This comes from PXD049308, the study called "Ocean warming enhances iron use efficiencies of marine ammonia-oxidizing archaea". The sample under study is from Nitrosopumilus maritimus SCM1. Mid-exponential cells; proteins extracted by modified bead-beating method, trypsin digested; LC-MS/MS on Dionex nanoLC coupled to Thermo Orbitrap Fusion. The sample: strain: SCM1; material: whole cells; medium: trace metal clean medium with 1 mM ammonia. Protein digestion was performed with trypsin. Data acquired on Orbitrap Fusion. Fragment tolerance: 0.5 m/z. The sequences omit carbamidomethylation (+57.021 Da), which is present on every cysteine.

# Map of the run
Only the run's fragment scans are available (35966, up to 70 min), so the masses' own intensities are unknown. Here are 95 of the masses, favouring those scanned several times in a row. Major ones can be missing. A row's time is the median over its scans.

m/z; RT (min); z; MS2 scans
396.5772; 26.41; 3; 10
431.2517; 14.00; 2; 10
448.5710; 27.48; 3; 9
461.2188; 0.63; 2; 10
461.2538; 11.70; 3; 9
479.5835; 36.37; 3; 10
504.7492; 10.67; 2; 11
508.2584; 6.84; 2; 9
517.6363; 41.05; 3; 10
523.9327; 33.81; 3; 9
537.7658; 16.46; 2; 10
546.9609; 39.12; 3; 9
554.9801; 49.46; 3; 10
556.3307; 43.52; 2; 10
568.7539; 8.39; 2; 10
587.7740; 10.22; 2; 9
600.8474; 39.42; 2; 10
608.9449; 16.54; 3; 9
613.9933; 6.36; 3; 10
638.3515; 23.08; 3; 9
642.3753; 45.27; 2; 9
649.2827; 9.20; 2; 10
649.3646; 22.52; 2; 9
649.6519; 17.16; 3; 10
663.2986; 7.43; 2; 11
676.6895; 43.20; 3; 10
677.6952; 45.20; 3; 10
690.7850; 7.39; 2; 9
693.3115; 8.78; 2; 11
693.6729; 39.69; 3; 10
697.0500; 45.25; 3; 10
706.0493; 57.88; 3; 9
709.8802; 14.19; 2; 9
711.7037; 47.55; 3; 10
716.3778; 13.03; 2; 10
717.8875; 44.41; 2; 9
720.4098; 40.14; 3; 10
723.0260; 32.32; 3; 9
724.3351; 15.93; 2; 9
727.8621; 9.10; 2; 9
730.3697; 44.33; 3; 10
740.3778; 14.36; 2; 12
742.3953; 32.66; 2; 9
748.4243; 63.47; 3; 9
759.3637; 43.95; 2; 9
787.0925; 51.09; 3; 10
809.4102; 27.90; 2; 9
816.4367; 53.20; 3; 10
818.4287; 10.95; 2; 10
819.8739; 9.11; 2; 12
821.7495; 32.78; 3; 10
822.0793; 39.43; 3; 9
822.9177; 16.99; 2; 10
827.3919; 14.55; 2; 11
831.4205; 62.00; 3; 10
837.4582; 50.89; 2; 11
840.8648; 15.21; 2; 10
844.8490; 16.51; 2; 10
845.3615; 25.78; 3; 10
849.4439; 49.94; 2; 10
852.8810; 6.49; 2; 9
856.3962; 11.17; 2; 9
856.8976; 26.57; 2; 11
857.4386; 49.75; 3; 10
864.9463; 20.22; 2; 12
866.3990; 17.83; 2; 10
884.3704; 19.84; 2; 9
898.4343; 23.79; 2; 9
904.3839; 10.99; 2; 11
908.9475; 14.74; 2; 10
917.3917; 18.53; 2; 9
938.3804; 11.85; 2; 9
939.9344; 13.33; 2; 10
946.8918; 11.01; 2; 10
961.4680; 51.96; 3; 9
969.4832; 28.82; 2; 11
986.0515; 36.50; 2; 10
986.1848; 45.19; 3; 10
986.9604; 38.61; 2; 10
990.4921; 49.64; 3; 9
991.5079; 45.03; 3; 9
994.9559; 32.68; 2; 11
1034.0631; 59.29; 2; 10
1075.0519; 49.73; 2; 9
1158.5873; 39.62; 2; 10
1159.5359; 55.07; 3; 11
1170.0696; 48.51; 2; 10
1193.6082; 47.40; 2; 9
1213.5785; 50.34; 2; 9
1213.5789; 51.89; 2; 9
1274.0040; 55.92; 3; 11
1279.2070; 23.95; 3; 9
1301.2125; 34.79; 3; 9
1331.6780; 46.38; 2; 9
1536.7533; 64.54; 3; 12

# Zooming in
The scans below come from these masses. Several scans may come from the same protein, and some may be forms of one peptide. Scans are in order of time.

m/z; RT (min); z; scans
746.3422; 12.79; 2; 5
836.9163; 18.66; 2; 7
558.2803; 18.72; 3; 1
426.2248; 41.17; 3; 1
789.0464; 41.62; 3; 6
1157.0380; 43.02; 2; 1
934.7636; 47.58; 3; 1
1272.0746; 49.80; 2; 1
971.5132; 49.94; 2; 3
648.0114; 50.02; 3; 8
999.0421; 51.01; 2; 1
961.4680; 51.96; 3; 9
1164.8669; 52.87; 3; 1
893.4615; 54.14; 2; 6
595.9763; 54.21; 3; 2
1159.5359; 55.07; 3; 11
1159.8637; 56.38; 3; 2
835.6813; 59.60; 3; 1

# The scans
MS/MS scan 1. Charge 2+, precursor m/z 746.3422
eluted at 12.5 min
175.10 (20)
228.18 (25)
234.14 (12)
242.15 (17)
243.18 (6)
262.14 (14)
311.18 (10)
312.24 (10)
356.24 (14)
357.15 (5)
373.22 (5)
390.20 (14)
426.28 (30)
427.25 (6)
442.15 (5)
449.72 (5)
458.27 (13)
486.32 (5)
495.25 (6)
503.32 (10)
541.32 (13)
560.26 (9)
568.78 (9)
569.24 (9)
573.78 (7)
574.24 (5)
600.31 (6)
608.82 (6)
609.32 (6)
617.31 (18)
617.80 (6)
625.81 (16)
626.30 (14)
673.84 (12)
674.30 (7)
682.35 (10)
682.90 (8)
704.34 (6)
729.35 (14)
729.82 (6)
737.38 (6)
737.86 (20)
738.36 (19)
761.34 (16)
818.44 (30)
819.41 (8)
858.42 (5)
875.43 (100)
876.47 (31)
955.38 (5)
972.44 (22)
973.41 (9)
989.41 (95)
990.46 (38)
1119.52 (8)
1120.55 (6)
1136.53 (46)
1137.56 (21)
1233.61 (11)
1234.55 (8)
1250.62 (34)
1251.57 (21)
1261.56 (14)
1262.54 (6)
Explained peaks: 175.10 = y1 | 242.15 = b3 | 312.24 = y2 | 356.24 = b4 | 426.28 = y3 | 427.25 = y3 M+1 | 486.32 = b5-17 | 495.25 = y9^2 | 503.32 = b5 | 541.32 = y4 | 568.78 = y10^2 | 600.31 = b6-17 | 617.31 = b6 | 625.81 = y11^2 | 674.30 = b7 | 682.35 = y12^2 | 704.34 = y5 | 737.38 = parent-18^2 | 761.34 = y6 | 818.44 = y7 | 819.41 = y7 M+1 | 858.42 = y8-17 | 875.43 = y8 | 876.47 = y8 M+1 | 972.44 = y9-17 | 973.41 = y9-17 M+1 | 989.41 = y9 | 990.46 = y9 M+1 | 1119.52 = y10-17 | 1120.55 = y10-17 M+1 | 1136.53 = y10 | 1137.56 = y10 M+1 | 1233.61 = y11-17 | 1234.55 = y11-17 M+1 | 1250.62 = y11 | 1251.57 = y11 M+1
Proposed peptide: GAINFNGGGYDNHR
Estimated probability: 0.99

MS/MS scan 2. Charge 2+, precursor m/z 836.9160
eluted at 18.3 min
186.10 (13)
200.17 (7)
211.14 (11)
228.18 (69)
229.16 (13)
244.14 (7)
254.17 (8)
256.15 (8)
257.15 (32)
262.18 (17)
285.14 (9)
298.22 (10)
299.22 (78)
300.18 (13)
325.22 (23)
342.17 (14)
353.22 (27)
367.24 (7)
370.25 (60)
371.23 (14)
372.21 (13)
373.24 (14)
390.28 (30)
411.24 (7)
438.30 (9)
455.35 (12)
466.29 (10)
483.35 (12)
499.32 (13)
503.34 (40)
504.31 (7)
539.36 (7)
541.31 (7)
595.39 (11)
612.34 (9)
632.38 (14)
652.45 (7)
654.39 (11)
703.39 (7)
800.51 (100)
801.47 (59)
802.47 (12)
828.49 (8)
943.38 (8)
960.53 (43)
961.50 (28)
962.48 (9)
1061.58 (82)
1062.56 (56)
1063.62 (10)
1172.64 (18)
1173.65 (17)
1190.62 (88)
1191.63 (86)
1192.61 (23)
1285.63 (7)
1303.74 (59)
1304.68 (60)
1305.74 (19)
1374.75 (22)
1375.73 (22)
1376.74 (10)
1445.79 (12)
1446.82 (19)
Explained peaks: 200.17 = a2 | 211.14 = b2-17 | 228.18 = b2 | 244.14 = y2-18 | 262.18 = y2 | 299.22 = b3 | 353.22 = b4-17 | 370.25 = b4 | 371.23 = b4 M+1 | 373.24 = y3-17 | 390.28 = y3 | 455.35 = a5 | 466.29 = b5-17 | 483.35 = b5 | 503.34 = y4 | 504.31 = y4 M+1 | 595.39 = b6-17 | 612.34 = b6 | 632.38 = y5 | 652.45 = y11^2 | 703.39 = y6 | 800.51 = y7 | 801.47 = y7 M+1 | 943.38 = y8-17 | 960.53 = y8 | 961.50 = y8 M+1 | 1061.58 = y9 | 1062.56 = y9 M+1 | 1172.64 = y10-18 | 1173.65 = y10-18 M+1 | 1190.62 = y10 | 1285.63 = y11-18 | 1303.74 = y11 | 1304.68 = y11 M+1 | 1374.75 = y12 | 1375.73 = y12 M+1 | 1445.79 = y13
Proposed peptide: LNAALETCPAEIQDK
Estimated probability: 0.99

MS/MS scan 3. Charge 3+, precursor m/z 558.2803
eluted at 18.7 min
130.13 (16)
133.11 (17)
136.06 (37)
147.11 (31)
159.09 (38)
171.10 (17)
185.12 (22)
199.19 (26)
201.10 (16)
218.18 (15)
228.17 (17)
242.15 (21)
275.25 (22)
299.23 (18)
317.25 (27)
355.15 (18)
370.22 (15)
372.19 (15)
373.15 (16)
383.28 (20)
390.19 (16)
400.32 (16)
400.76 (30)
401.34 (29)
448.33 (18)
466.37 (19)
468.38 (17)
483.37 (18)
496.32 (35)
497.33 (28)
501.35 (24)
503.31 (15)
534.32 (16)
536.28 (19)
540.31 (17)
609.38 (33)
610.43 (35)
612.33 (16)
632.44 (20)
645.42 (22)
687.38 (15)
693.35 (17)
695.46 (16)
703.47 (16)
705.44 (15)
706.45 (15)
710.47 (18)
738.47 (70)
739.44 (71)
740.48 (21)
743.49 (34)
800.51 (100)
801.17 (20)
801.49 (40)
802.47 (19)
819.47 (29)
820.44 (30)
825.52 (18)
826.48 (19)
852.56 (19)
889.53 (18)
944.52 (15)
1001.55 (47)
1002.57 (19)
Same neutral mass as scan 2, at another charge and at about the same time. The peaks in common include that scan's b4, b5, b6, y3, y4, y5, y6 and y7.
Explained peaks: 130.13 = y1-17 | 147.11 = y1 | 228.17 = b2 | 299.23 = b3 | 370.22 = b4 | 372.19 = y3-18 | 373.15 = y3-17 | 390.19 = y3 | 400.76 = y7^2 | 483.37 = b5 | 503.31 = y4 | 612.33 = b6 | 632.44 = y5 | 703.47 = y6 | 800.51 = y7
Proposed peptide: LNAALETCPAEIQDK
Estimated probability: 0.99

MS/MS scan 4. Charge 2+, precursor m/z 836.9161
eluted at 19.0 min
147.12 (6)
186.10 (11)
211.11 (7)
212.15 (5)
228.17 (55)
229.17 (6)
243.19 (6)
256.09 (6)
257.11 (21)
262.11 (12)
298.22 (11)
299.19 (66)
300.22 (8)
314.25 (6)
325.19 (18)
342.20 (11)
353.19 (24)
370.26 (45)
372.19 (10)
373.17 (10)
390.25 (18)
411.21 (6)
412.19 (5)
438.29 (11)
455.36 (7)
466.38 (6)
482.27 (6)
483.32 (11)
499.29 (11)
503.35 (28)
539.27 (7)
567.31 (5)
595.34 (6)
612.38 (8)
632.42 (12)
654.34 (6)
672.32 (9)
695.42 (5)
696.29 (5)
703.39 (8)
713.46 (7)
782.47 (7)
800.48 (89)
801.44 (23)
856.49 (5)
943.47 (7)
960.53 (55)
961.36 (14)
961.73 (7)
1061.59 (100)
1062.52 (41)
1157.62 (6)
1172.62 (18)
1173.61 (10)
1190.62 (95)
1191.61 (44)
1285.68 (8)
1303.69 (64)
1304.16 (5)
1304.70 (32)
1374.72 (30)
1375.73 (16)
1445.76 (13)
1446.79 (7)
The same precursor as scan 2. The peaks in common include that scan's y6, y7, y8, y9, y10, y11, y12 and y13.
Explained peaks: 147.12 = y1 | 211.11 = b2-17 | 228.17 = b2 | 262.11 = y2 | 299.19 = b3 | 342.20 = a4 | 353.19 = b4-17 | 370.26 = b4 | 372.19 = y3-18 | 373.17 = y3-17 | 390.25 = y3 | 455.36 = a5 | 466.38 = b5-17 | 483.32 = b5 | 503.35 = y4 | 595.34 = b6-17 | 612.38 = b6 | 632.42 = y5 | 695.42 = b7-18 | 696.29 = b7-17 | 703.39 = y6 | 713.46 = b7 | 782.47 = y7-18 | 800.48 = y7 | 801.44 = y7 M+1 | 856.49 = b8-17 | 943.47 = y8-17 | 960.53 = y8 | 961.36 = y8 M+1 | 1061.59 = y9 | 1062.52 = y9 M+1 | 1172.62 = y10-18 | 1190.62 = y10 | 1191.61 = y10 M+1 | 1285.68 = y11-18 | 1303.69 = y11 | 1374.72 = y12 | 1375.73 = y12 M+1 | 1445.76 = y13 | 1446.79 = y13 M+1
Proposed peptide: LNAALETCPAEIQDK
Estimated probability: 0.99

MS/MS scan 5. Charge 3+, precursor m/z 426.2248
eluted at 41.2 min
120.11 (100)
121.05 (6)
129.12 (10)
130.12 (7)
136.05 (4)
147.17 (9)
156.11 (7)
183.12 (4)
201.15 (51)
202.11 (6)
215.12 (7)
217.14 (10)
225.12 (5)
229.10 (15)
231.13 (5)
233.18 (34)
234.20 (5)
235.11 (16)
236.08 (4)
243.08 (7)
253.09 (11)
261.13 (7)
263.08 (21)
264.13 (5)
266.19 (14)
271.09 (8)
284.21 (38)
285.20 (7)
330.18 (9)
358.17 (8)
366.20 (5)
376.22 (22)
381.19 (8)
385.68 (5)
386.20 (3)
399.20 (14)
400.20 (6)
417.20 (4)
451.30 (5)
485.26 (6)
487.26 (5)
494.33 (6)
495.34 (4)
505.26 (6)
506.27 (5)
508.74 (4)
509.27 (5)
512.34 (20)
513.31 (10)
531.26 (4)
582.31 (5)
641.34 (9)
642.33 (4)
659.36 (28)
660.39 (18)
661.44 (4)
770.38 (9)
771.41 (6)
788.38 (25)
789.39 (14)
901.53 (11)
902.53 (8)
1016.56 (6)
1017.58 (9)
Explained peaks: 120.11 = immonium F | 129.12 = y1-18 | 147.17 = y1 | 233.18 = a2 | 261.13 = b2 | 266.19 = y2-18 | 284.21 = y2 | 330.18 = y5^2 | 358.17 = b3-18 | 376.22 = b3 | 381.19 = y3-18 | 399.20 = y3 | 451.30 = y7^2 | 494.33 = y4-18 | 508.74 = y8^2 | 512.34 = y4 | 582.31 = y9^2 | 641.34 = y5-18 | 659.36 = y5 | 770.38 = y6-18 | 788.38 = y6 | 789.39 = y6 M+1 | 901.53 = y7 | 902.53 = y7 M+1 | 1016.56 = y8
Proposed peptide: LFDLEFLDHK
Estimated probability: 0.99

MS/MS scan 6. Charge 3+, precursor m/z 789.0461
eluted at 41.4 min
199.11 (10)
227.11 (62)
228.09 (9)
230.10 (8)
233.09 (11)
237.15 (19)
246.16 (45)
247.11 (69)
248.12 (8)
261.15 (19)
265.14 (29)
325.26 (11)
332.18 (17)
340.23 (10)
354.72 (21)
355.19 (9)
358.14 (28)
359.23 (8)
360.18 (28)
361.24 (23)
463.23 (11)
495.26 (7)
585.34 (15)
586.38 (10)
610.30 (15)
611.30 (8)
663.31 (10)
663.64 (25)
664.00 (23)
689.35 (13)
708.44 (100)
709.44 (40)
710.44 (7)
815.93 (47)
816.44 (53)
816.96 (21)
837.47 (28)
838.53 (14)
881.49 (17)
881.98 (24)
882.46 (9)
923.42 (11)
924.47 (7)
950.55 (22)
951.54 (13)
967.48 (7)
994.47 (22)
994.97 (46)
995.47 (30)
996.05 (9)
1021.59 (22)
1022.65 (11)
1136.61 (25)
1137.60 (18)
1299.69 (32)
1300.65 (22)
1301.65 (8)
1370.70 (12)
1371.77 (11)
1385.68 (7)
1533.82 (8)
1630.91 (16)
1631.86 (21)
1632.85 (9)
Explained peaks: 237.15 = a2 | 246.16 = y2 | 247.11 = b2-18 | 265.14 = b2 | 354.72 = y6^2 | 360.18 = b3-18 | 361.24 = y3 | 663.64 = y17^3 or b11-18^2 | 708.44 = y6 | 709.44 = y6 M+1 | 815.93 = y14^2 | 837.47 = y7 | 838.53 = y7 M+1 | 881.49 = y15^2 | 950.55 = y8 | 951.54 = y8 M+1 | 967.48 = a8 | 995.47 = b8 | 1021.59 = y9 | 1022.65 = y9 M+1 | 1136.61 = y10 | 1137.60 = y10 M+1 | 1299.69 = y11 | 1300.65 = y11 M+1 | 1370.70 = y12 | 1371.77 = y12 M+1 | 1533.82 = y13 | 1630.91 = y14
Proposed peptide: YTLPEMPYAYDALEPHIDAR
Estimated probability: 0.99

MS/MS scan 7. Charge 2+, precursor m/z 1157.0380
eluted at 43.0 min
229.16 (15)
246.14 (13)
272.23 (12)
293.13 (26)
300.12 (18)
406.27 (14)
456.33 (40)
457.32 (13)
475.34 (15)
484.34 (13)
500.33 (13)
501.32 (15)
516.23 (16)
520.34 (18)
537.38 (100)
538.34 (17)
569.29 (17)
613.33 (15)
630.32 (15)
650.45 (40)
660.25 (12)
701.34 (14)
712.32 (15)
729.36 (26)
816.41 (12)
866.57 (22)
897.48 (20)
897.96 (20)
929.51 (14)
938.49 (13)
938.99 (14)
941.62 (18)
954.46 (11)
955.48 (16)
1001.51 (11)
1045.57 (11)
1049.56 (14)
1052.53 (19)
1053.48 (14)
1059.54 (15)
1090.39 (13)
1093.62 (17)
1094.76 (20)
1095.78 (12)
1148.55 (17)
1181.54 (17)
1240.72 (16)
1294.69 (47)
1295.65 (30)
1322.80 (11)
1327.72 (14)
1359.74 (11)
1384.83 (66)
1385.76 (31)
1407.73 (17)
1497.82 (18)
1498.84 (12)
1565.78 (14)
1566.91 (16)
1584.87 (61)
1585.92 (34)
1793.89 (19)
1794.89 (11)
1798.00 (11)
Explained peaks: 293.13 = b2 | 406.27 = b3 | 475.34 = y4 | 520.34 = b4 | 897.48 = y16^2 | 954.46 = y17^2 | 1001.51 = b9-18 | 1052.53 = y9 | 1053.48 = y9 M+1 | 1181.54 = y10 | 1294.69 = y11 | 1295.65 = y11 M+1 | 1407.73 = y12 | 1565.78 = y14 | 1566.91 = y14 M+1 | 1793.89 = y16 | 1794.89 = y16 M+1
Proposed peptide: YEINPMGTILESDDMETINK
Estimated probability: 0.90

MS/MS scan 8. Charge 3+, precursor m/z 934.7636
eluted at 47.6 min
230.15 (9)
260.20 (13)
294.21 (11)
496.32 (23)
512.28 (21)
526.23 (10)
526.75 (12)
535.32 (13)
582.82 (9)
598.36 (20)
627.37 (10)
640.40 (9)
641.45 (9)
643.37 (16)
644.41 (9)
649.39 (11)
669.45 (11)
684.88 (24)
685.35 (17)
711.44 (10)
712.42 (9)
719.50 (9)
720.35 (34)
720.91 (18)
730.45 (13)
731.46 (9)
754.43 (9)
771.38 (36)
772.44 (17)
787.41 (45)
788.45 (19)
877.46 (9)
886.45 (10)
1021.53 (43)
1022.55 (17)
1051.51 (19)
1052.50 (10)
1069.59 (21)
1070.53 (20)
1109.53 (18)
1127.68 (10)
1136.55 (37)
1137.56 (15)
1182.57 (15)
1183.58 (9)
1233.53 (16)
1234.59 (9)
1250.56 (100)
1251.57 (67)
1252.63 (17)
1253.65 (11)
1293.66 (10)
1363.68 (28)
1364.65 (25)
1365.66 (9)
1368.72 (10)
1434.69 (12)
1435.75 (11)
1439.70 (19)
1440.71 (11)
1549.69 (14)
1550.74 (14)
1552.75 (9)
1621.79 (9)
Explained peaks: 260.20 = b2 | 294.21 = y2 | 496.32 = y4 | 535.32 = b12^2 | 627.37 = b14^2 | 643.37 = y5 | 684.88 = b15^2 | 711.44 = b16-18^2 | 720.35 = b16^2 | 730.45 = y6 | 754.43 = b8-17 | 771.38 = b8 | 772.44 = b8 M+1 | 787.41 = y7 | 788.45 = y7 M+1 | 1021.53 = y9 | 1022.55 = y9 M+1 | 1051.51 = b12-18 | 1069.59 = b12 | 1109.53 = y22^2 | 1136.55 = y10 | 1137.56 = y10 M+1 | 1182.57 = b13 | 1183.58 = b13 M+1 | 1233.53 = y11-17 | 1234.59 = y11-17 M+1 | 1250.56 = y11 | 1251.57 = y11 M+1 | 1363.68 = y12 | 1364.65 = y12 M+1 | 1368.72 = b15 | 1434.69 = y13 | 1435.75 = y13 M+1 | 1439.70 = b16 | 1440.71 = b16 M+1 | 1549.69 = y14 | 1550.74 = y14 M+1 | 1552.75 = b17
Proposed peptide: MKPNGGGEPGGSIADAINDSFGSFSDFK
Estimated probability: 0.99

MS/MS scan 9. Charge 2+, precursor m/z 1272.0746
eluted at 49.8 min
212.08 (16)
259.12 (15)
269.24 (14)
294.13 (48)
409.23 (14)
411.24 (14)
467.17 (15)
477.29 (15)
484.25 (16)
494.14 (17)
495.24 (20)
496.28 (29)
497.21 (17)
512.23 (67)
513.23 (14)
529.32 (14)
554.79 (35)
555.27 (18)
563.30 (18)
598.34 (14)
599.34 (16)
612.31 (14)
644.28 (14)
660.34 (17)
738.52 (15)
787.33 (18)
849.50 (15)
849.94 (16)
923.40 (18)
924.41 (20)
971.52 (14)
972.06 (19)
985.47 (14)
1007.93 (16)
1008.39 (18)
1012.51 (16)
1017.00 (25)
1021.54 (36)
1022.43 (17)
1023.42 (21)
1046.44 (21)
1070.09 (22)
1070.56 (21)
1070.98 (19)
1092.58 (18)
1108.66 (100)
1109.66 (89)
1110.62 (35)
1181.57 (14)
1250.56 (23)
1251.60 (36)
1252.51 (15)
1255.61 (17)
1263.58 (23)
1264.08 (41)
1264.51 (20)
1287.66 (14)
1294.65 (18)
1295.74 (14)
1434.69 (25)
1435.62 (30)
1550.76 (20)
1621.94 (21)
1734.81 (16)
Relative to scan 8, this peptide measures about 259.13 Da lighter. Recurring here: that scan's y2, y4, y7, y9, y11 and y13. Shifted by that mass: that scan's b8 to 512.23 (b6 here), b13 to 923.40 (b11 here).
Explained peaks: 212.08 = b2 | 269.24 = b3 | 294.13 = y2 | 409.23 = y3 | 484.25 = a6 | 494.14 = b6-18 | 495.24 = b6-17 | 496.28 = y4 | 512.23 = b6 | 513.23 = b6 M+1 | 787.33 = y7 | 923.40 = b11 | 1021.54 = y9 | 1022.43 = y9 M+1 | 1092.58 = b13-17 | 1250.56 = y11 | 1434.69 = y13
Proposed peptide: PNGGGEPGGSIADAINDSFGSFSDFK
Estimated probability: 0.90

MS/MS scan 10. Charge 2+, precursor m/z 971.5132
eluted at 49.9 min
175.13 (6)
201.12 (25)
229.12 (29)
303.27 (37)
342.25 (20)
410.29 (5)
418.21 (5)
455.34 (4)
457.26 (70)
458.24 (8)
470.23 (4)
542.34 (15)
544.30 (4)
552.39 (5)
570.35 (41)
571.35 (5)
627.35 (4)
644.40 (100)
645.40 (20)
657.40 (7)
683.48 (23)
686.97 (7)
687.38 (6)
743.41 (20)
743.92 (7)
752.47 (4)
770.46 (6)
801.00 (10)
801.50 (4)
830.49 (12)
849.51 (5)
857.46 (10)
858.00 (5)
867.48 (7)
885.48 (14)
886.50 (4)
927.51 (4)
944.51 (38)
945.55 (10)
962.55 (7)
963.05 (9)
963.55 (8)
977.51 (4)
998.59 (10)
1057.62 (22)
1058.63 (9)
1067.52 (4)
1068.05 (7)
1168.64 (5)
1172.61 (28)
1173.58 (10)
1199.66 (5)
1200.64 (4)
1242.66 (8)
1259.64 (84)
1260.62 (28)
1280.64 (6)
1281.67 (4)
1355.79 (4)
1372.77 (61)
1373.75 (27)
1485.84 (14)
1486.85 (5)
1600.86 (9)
Explained peaks: 175.13 = y1 | 201.12 = a2 | 229.12 = b2 | 303.27 = y2 | 342.25 = b3 | 418.21 = y3 | 457.26 = b4 | 458.24 = b4 M+1 | 542.34 = a5 | 552.39 = b5-18 | 570.35 = b5 | 571.35 = b5 M+1 | 627.35 = y5-17 | 644.40 = y5 | 645.40 = y5 M+1 | 683.48 = b6 | 686.97 = y12^2 | 743.41 = y6 | 752.47 = b7-18 | 770.46 = b7 | 801.00 = y14^2 | 830.49 = y7 | 857.46 = y15^2 or a8 | 867.48 = b8-18 | 885.48 = b8 | 886.50 = b8 M+1 | 927.51 = y8-17 | 944.51 = y8 | 945.55 = y8 M+1 | 962.55 = parent-18^2 | 998.59 = b9 | 1057.62 = y9 | 1058.63 = y9 M+1 | 1172.61 = y10 | 1173.58 = y10 M+1 | 1199.66 = b11 | 1200.64 = b11 M+1 | 1242.66 = y11-17 | 1259.64 = y11 | 1260.62 = y11 M+1 | 1280.64 = b12-18 | 1355.79 = y12-17 | 1372.77 = y12 | 1373.75 = y12 M+1 | 1485.84 = y13 | 1486.85 = y13 M+1 | 1600.86 = y14
Proposed peptide: DILDILSDINSVPEDKR
Estimated probability: 0.99

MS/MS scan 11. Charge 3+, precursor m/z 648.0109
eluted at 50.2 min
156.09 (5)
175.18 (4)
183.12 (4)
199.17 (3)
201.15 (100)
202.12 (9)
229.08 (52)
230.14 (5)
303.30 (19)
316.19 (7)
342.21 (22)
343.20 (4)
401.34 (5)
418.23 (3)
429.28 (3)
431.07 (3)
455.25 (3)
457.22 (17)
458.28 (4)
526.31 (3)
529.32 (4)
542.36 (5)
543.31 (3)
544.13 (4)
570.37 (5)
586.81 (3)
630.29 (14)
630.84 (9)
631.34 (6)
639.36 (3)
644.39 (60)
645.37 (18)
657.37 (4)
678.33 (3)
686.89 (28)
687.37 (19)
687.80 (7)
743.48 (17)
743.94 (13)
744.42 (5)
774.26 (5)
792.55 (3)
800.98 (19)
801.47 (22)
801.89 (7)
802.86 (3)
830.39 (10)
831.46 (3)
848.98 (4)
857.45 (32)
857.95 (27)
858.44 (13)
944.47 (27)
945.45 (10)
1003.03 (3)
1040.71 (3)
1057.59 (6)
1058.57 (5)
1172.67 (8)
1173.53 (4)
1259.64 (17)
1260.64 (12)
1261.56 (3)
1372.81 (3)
Same neutral mass as scan 10, in a different charge state and at about the same time. Shared peaks include that scan's y7, y8, y9, y10, y11, y12, y12^2 and y14^2.
Explained peaks: 175.18 = y1 | 201.15 = a2 | 229.08 = b2 | 303.30 = y2 | 342.21 = b3 | 418.23 = y3 | 429.28 = a4 | 457.22 = b4 | 458.28 = b4 M+1 | 542.36 = a5 | 570.37 = b5 | 586.81 = y10^2 | 630.29 = y11^2 | 644.39 = y5 | 645.37 = y5 M+1 | 686.89 = y12^2 | 743.48 = y6 or y13^2 | 800.98 = y14^2 | 830.39 = y7 | 831.46 = y7 M+1 | 857.45 = y15^2 | 944.47 = y8 | 945.45 = y8 M+1 | 1057.59 = y9 | 1058.57 = y9 M+1 | 1172.67 = y10 | 1173.53 = y10 M+1 | 1259.64 = y11 | 1260.64 = y11 M+1 | 1372.81 = y12
Proposed peptide: DILDILSDINSVPEDKR
Estimated probability: 0.99

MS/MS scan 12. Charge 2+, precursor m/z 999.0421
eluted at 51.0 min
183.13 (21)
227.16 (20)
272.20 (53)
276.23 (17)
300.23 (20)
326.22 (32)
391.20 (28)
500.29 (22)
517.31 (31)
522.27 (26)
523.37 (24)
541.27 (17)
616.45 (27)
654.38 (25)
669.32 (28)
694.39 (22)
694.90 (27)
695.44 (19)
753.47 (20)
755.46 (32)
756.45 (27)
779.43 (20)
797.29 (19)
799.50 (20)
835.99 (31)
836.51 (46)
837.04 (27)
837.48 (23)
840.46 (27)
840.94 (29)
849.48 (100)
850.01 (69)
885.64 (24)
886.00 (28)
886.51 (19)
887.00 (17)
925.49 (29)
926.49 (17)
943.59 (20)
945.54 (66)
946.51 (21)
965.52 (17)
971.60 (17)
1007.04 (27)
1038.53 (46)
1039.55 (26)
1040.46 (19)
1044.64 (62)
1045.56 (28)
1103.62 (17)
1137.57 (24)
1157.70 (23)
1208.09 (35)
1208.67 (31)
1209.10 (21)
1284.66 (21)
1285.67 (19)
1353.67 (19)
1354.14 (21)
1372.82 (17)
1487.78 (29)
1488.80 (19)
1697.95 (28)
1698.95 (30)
Explained peaks: 272.20 = a2 | 300.23 = b2 | 500.29 = y4-17 | 517.31 = y4 | 616.45 = y5 | 840.46 = b7 | 849.48 = y15^2 | 945.54 = y8 | 946.51 = y8 M+1 | 1044.64 = y9 | 1045.56 = y9 M+1 | 1157.70 = y10 | 1372.82 = y12 | 1487.78 = y13 | 1488.80 = y13 M+1 | 1697.95 = y15 | 1698.95 = y15 M+1
Proposed peptide: WLPIDNTIVSELVQQNK
Estimated probability: 0.99

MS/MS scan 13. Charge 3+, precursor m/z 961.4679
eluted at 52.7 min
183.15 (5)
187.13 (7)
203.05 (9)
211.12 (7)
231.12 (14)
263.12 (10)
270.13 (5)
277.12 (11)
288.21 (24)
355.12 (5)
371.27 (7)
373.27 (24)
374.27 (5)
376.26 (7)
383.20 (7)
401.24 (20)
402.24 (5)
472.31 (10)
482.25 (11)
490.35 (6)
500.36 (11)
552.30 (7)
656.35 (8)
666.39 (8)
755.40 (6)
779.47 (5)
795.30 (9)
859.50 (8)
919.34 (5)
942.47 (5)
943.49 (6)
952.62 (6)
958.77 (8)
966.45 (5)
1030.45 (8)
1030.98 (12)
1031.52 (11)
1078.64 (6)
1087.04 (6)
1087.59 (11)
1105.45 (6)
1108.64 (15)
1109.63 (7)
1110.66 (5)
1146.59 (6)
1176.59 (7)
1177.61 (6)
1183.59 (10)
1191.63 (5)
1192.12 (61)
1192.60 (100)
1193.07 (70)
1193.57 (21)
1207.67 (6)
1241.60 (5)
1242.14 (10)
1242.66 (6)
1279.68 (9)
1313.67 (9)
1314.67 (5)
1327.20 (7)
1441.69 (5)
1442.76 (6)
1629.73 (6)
Explained peaks: 203.05 = a2 | 231.12 = b2 | 270.13 = b3-18 | 277.12 = y4^2 | 288.21 = b3 | 371.27 = y3-18 | 373.27 = a4 | 383.20 = b4-18 | 401.24 = b4 | 402.24 = b4 M+1 | 482.25 = b5-18 | 500.36 = b5 | 552.30 = y4 | 666.39 = y5 | 779.47 = y6 | 795.30 = y19^3 | 942.47 = y7 | 1030.45 = y16^2 | 1087.04 = y17^2 | 1105.45 = y8 | 1176.59 = y9 | 1177.61 = y9 M+1 | 1192.12 = y19^2 | 1241.60 = y20^2 | 1313.67 = y10 | 1314.67 = y10 M+1 | 1442.76 = y11
Proposed peptide: TEGLVPLLGCDVWEHAYYLNYQNK
Estimated probability: 0.99

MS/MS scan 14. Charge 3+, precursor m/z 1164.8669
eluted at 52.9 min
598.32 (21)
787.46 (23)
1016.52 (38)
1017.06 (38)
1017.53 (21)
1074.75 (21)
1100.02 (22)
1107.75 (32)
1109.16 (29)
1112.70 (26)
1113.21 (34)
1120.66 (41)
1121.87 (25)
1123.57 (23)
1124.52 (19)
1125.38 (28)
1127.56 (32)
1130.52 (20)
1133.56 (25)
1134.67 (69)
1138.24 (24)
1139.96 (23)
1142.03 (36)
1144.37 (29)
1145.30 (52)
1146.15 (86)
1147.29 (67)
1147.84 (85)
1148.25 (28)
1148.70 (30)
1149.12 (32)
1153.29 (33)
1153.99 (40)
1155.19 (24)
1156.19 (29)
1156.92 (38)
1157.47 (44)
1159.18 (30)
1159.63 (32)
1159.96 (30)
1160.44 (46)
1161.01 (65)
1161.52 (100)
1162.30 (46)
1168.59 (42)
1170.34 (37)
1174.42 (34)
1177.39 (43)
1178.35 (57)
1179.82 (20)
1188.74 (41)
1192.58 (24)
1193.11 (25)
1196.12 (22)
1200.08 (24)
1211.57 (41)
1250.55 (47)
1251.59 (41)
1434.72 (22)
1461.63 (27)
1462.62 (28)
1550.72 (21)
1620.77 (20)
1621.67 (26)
Against scan 8, the neutral mass is about 690.31 Da heavier. Recurring here: scan 8's y7, y11 and y13. Shifted by that mass: that scan's b8 to 1461.63 (b13 here).
Explained peaks: 787.46 = y7 | 1016.52 = y20^2 | 1127.56 = y32^3 | 1133.56 = a9 | 1138.24 = y23^2 | 1159.18 = parent-18^3 | 1161.52 = b9 | 1250.55 = y11 | 1251.59 = y11 M+1 | 1434.72 = y13 | 1461.63 = b13 | 1462.62 = b13 M+1 | 1620.77 = y15
Proposed peptide: LFWNNM[Oxidation]KPNGGGEPGGSIADAINDSFGSFSDFK
Estimated probability: 0.90

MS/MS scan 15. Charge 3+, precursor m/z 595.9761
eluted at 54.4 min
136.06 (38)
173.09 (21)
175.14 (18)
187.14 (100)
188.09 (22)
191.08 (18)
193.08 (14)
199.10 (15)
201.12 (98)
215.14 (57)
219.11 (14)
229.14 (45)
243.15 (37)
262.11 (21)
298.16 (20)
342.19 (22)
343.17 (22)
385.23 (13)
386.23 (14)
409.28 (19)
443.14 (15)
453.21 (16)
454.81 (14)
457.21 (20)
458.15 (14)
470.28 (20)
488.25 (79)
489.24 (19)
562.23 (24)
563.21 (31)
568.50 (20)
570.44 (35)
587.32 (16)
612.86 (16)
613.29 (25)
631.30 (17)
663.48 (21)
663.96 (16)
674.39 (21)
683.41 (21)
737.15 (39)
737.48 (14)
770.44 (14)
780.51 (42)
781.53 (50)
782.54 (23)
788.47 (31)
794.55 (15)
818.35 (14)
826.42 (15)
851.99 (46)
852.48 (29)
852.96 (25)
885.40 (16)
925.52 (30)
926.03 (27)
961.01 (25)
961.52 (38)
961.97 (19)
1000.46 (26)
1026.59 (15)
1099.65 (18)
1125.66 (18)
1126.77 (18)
Against scan 11, this peptide measures about 156.10 Da lighter. Recurring here: that scan's b2, b3, b4 and b5. Shifted by that mass: that scan's y3 to 262.11 (y2 here), y5 to 488.25 (y4 here), y7 to 674.39 (y6 here), y8 to 788.47 (y7 here).
Explained peaks: 201.12 = a2 | 229.14 = b2 | 262.11 = y2 | 342.19 = b3 | 457.21 = b4 | 470.28 = y4-18 | 488.25 = y4 | 489.24 = y4 M+1 | 570.44 = b5 | 587.32 = y5 | 674.39 = y6 | 683.41 = b6 | 770.44 = b7 or y7-18 | 788.47 = y7 | 885.40 = b8
Proposed peptide: DILDILSDINSVPEDK
Estimated probability: 0.99

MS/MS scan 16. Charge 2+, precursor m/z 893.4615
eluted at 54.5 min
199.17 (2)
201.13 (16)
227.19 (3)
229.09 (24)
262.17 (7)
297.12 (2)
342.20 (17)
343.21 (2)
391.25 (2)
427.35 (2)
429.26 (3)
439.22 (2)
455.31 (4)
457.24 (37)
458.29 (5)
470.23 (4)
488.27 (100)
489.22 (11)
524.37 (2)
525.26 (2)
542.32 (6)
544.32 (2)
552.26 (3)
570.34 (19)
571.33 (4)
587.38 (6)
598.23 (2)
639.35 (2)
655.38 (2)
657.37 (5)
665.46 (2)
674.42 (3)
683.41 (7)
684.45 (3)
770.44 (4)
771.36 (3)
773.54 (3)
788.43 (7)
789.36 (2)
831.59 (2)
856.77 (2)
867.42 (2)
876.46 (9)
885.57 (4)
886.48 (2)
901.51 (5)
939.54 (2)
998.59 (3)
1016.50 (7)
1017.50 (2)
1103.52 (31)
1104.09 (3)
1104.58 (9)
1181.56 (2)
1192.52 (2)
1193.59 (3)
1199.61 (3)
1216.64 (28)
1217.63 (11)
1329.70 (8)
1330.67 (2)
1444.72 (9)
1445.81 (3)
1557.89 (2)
The same neutral mass as scan 15, at another charge and at about the same time. Shared peaks include scan 15's b5, b6, b8, y2, y4, y5, y6 and y7.
Explained peaks: 201.13 = a2 | 229.09 = b2 | 262.17 = y2 | 342.20 = b3 | 391.25 = y3 | 429.26 = a4 | 439.22 = b4-18 | 457.24 = b4 | 458.29 = b4 M+1 | 470.23 = y4-18 | 488.27 = y4 | 489.22 = y4 M+1 | 542.32 = a5 | 570.34 = b5 | 571.33 = b5 M+1 | 587.38 = y5 | 655.38 = a6 | 657.37 = y6-17 | 665.46 = b6-18 | 674.42 = y6 | 683.41 = b6 | 684.45 = b6 M+1 | 788.43 = y7 | 789.36 = y7 M+1 | 867.42 = b8-18 | 885.57 = b8 | 886.48 = b8 M+1 | 901.51 = y8 | 1016.50 = y9 | 1017.50 = y9 M+1 | 1103.52 = y10 | 1181.56 = b11-18 | 1216.64 = y11 | 1217.63 = y11 M+1 | 1329.70 = y12 | 1330.67 = y12 M+1 | 1444.72 = y13 | 1445.81 = y13 M+1
Proposed peptide: DILDILSDINSVPEDK
Estimated probability: 0.99

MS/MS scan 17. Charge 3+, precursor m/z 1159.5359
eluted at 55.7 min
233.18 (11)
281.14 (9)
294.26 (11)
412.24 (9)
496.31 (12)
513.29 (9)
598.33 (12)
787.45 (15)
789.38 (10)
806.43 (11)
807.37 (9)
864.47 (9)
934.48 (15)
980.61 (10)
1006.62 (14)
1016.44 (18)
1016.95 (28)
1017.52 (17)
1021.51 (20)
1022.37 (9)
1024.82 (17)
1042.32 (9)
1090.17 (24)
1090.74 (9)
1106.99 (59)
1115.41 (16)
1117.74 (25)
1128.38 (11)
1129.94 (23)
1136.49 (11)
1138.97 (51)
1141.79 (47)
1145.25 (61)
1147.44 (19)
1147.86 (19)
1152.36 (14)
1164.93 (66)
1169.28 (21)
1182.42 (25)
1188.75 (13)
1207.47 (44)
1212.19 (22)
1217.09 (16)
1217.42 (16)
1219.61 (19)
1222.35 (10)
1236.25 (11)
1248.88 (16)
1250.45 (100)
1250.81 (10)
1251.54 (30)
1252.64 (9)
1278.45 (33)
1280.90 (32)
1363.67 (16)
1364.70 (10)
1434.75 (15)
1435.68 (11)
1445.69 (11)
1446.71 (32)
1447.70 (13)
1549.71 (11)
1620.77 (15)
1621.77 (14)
Compared with scan 14, the neutral mass is about 15.99 Da lighter. The peaks in common include that scan's y7, y11, y13, y15 and y20^2. Shifted by that mass: that scan's b9 to 1145.25, b13 to 1445.69.
Explained peaks: 233.18 = a2 | 294.26 = y2 | 496.31 = y4 | 787.45 = y7 | 789.38 = b6-17 | 806.43 = b6 | 934.48 = b7 or y8 | 1016.95 = y20^2 | 1021.51 = y9 | 1022.37 = y9 M+1 | 1128.38 = b9-17 | 1136.49 = y10 | 1145.25 = b9 | 1219.61 = b24-18^2 | 1250.45 = y11 | 1363.67 = y12 | 1364.70 = y12 M+1 | 1434.75 = y13 | 1435.68 = y13 M+1 | 1445.69 = b13 | 1549.71 = y14 | 1620.77 = y15 | 1621.77 = y15 M+1
Proposed peptide: LFWNNMKPNGGGEPGGSIADAINDSFGSFSDFK
Estimated probability: 0.90

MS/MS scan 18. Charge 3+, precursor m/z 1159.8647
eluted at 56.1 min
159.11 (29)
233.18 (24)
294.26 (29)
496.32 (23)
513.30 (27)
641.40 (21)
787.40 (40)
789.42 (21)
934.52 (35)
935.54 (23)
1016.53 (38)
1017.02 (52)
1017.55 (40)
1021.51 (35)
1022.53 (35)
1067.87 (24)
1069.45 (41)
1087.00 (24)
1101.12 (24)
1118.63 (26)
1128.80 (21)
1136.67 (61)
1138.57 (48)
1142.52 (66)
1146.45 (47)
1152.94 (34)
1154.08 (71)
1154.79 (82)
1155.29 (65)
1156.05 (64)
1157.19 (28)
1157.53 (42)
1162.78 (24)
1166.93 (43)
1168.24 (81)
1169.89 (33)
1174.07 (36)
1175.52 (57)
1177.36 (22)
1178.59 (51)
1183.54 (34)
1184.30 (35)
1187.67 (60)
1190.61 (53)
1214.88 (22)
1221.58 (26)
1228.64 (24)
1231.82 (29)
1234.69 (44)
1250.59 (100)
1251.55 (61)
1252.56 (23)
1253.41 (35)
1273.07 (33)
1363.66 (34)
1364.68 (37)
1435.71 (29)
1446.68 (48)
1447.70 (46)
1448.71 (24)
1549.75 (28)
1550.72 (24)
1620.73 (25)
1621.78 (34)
Relative to scan 17, the neutral mass is about 0.99 Da heavier. The peaks in common include scan 17's y7, y9, y10, y11, y12, y14, y15 and y20^2.
Explained peaks: 159.11 = immonium W | 233.18 = a2 | 294.26 = y2 | 496.32 = y4 | 787.40 = y7 | 789.42 = b6-17 | 934.52 = b7 or y8 | 1016.53 = y20^2 | 1021.51 = y9 | 1022.53 = b20^2 | 1118.63 = a9 or y10-18 | 1136.67 = y10 | 1146.45 = b9 | 1154.08 = parent-18^3 | 1162.78 = b23-18^2 | 1166.93 = y24^2 | 1250.59 = y11 | 1251.55 = y11 M+1 | 1363.66 = y12 | 1364.68 = y12 M+1 | 1446.68 = b13 | 1447.70 = b13 M+1 | 1549.75 = y14 | 1550.72 = y14 M+1 | 1620.73 = y15
Proposed peptide: LFWNNMKPN[Deamidated]GGGEPGGSIADAINDSFGSFSDFK
Estimated probability: 0.60
Other contenders: LFWNN[Deamidated]MKPNGGGEPGGSIADAINDSFGSFSDFK (confidence 0.15); LFWN[Deamidated]NMKPNGGGEPGGSIADAINDSFGSFSDFK (confidence 0.10); anything else (confidence 0.15)

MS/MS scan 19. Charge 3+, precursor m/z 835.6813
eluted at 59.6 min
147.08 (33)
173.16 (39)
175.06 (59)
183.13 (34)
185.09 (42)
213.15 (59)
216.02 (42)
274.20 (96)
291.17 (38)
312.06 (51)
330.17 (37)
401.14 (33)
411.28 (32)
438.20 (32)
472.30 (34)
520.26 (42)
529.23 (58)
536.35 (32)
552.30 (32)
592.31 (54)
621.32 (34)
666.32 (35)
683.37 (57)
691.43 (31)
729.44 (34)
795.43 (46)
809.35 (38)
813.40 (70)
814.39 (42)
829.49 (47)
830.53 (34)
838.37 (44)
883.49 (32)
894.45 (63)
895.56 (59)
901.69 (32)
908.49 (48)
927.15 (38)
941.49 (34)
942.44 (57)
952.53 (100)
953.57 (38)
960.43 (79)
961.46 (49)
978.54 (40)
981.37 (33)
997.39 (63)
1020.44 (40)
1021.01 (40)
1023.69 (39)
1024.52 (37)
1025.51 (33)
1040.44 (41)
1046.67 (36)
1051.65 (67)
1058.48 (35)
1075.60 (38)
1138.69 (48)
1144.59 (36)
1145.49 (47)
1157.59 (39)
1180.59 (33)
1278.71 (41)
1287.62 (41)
Explained peaks: nothing assigned
Proposed peptide: unidentified

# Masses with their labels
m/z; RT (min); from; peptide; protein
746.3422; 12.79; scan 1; GAINFNGGGYDNHR; Superoxide dismutase (A9A591)
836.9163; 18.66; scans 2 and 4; LNAALETCPAEIQDK; Superoxide dismutase (A9A591)
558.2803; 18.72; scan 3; LNAALETCPAEIQDK; Superoxide dismutase (A9A591)
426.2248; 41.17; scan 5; LFDLEFLDHK; GCN5-related N-acetyltransferase (A9A421)
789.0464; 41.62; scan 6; YTLPEMPYAYDALEPHIDAR; Superoxide dismutase (A9A591)
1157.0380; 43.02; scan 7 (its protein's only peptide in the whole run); YEINPMGTILESDDMETINK; Thiamine-binding protein domain-containing protein (A9A4F0) (rests on one peptide)
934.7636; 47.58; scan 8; MKPNGGGEPGGSIADAINDSFGSFSDFK; Superoxide dismutase (A9A591)
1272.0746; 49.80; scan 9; PNGGGEPGGSIADAINDSFGSFSDFK; Superoxide dismutase (A9A591)
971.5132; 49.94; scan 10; DILDILSDINSVPEDKR; Superoxide dismutase (A9A591)
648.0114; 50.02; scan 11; DILDILSDINSVPEDKR; Superoxide dismutase (A9A591)
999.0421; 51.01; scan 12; WLPIDNTIVSELVQQNK; GCN5-related N-acetyltransferase (A9A421)
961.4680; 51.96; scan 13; TEGLVPLLGCDVWEHAYYLNYQNK; Superoxide dismutase (A9A591)
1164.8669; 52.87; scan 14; LFWNNM[Oxidation]KPNGGGEPGGSIADAINDSFGSFSDFK; Superoxide dismutase (A9A591)
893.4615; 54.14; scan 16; DILDILSDINSVPEDK; Superoxide dismutase (A9A591)
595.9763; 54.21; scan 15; DILDILSDINSVPEDK; Superoxide dismutase (A9A591)
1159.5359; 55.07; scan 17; LFWNNMKPNGGGEPGGSIADAINDSFGSFSDFK; Superoxide dismutase (A9A591)
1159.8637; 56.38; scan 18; LFWNNMKPN[Deamidated]GGGEPGGSIADAINDSFGSFSDFK (site uncertain); Superoxide dismutase (A9A591)
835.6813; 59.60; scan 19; no label; -

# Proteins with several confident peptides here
- Scans 1, 2, 3, 4, 6, 8, 9, 10, 11, 13, 14, 15, 16, 17 and 18: 9 peptides of Superoxide dismutase (Nmar_0394, A9A591). These scans cover residues 4-23, 40-118 and 158-181 of its 206 residues.
- Scans 5 and 12: 2 peptides of GCN5-related N-acetyltransferase (Nmar_0309, A9A421). These scans cover residues 158-174 and 238-247 of its 258 residues.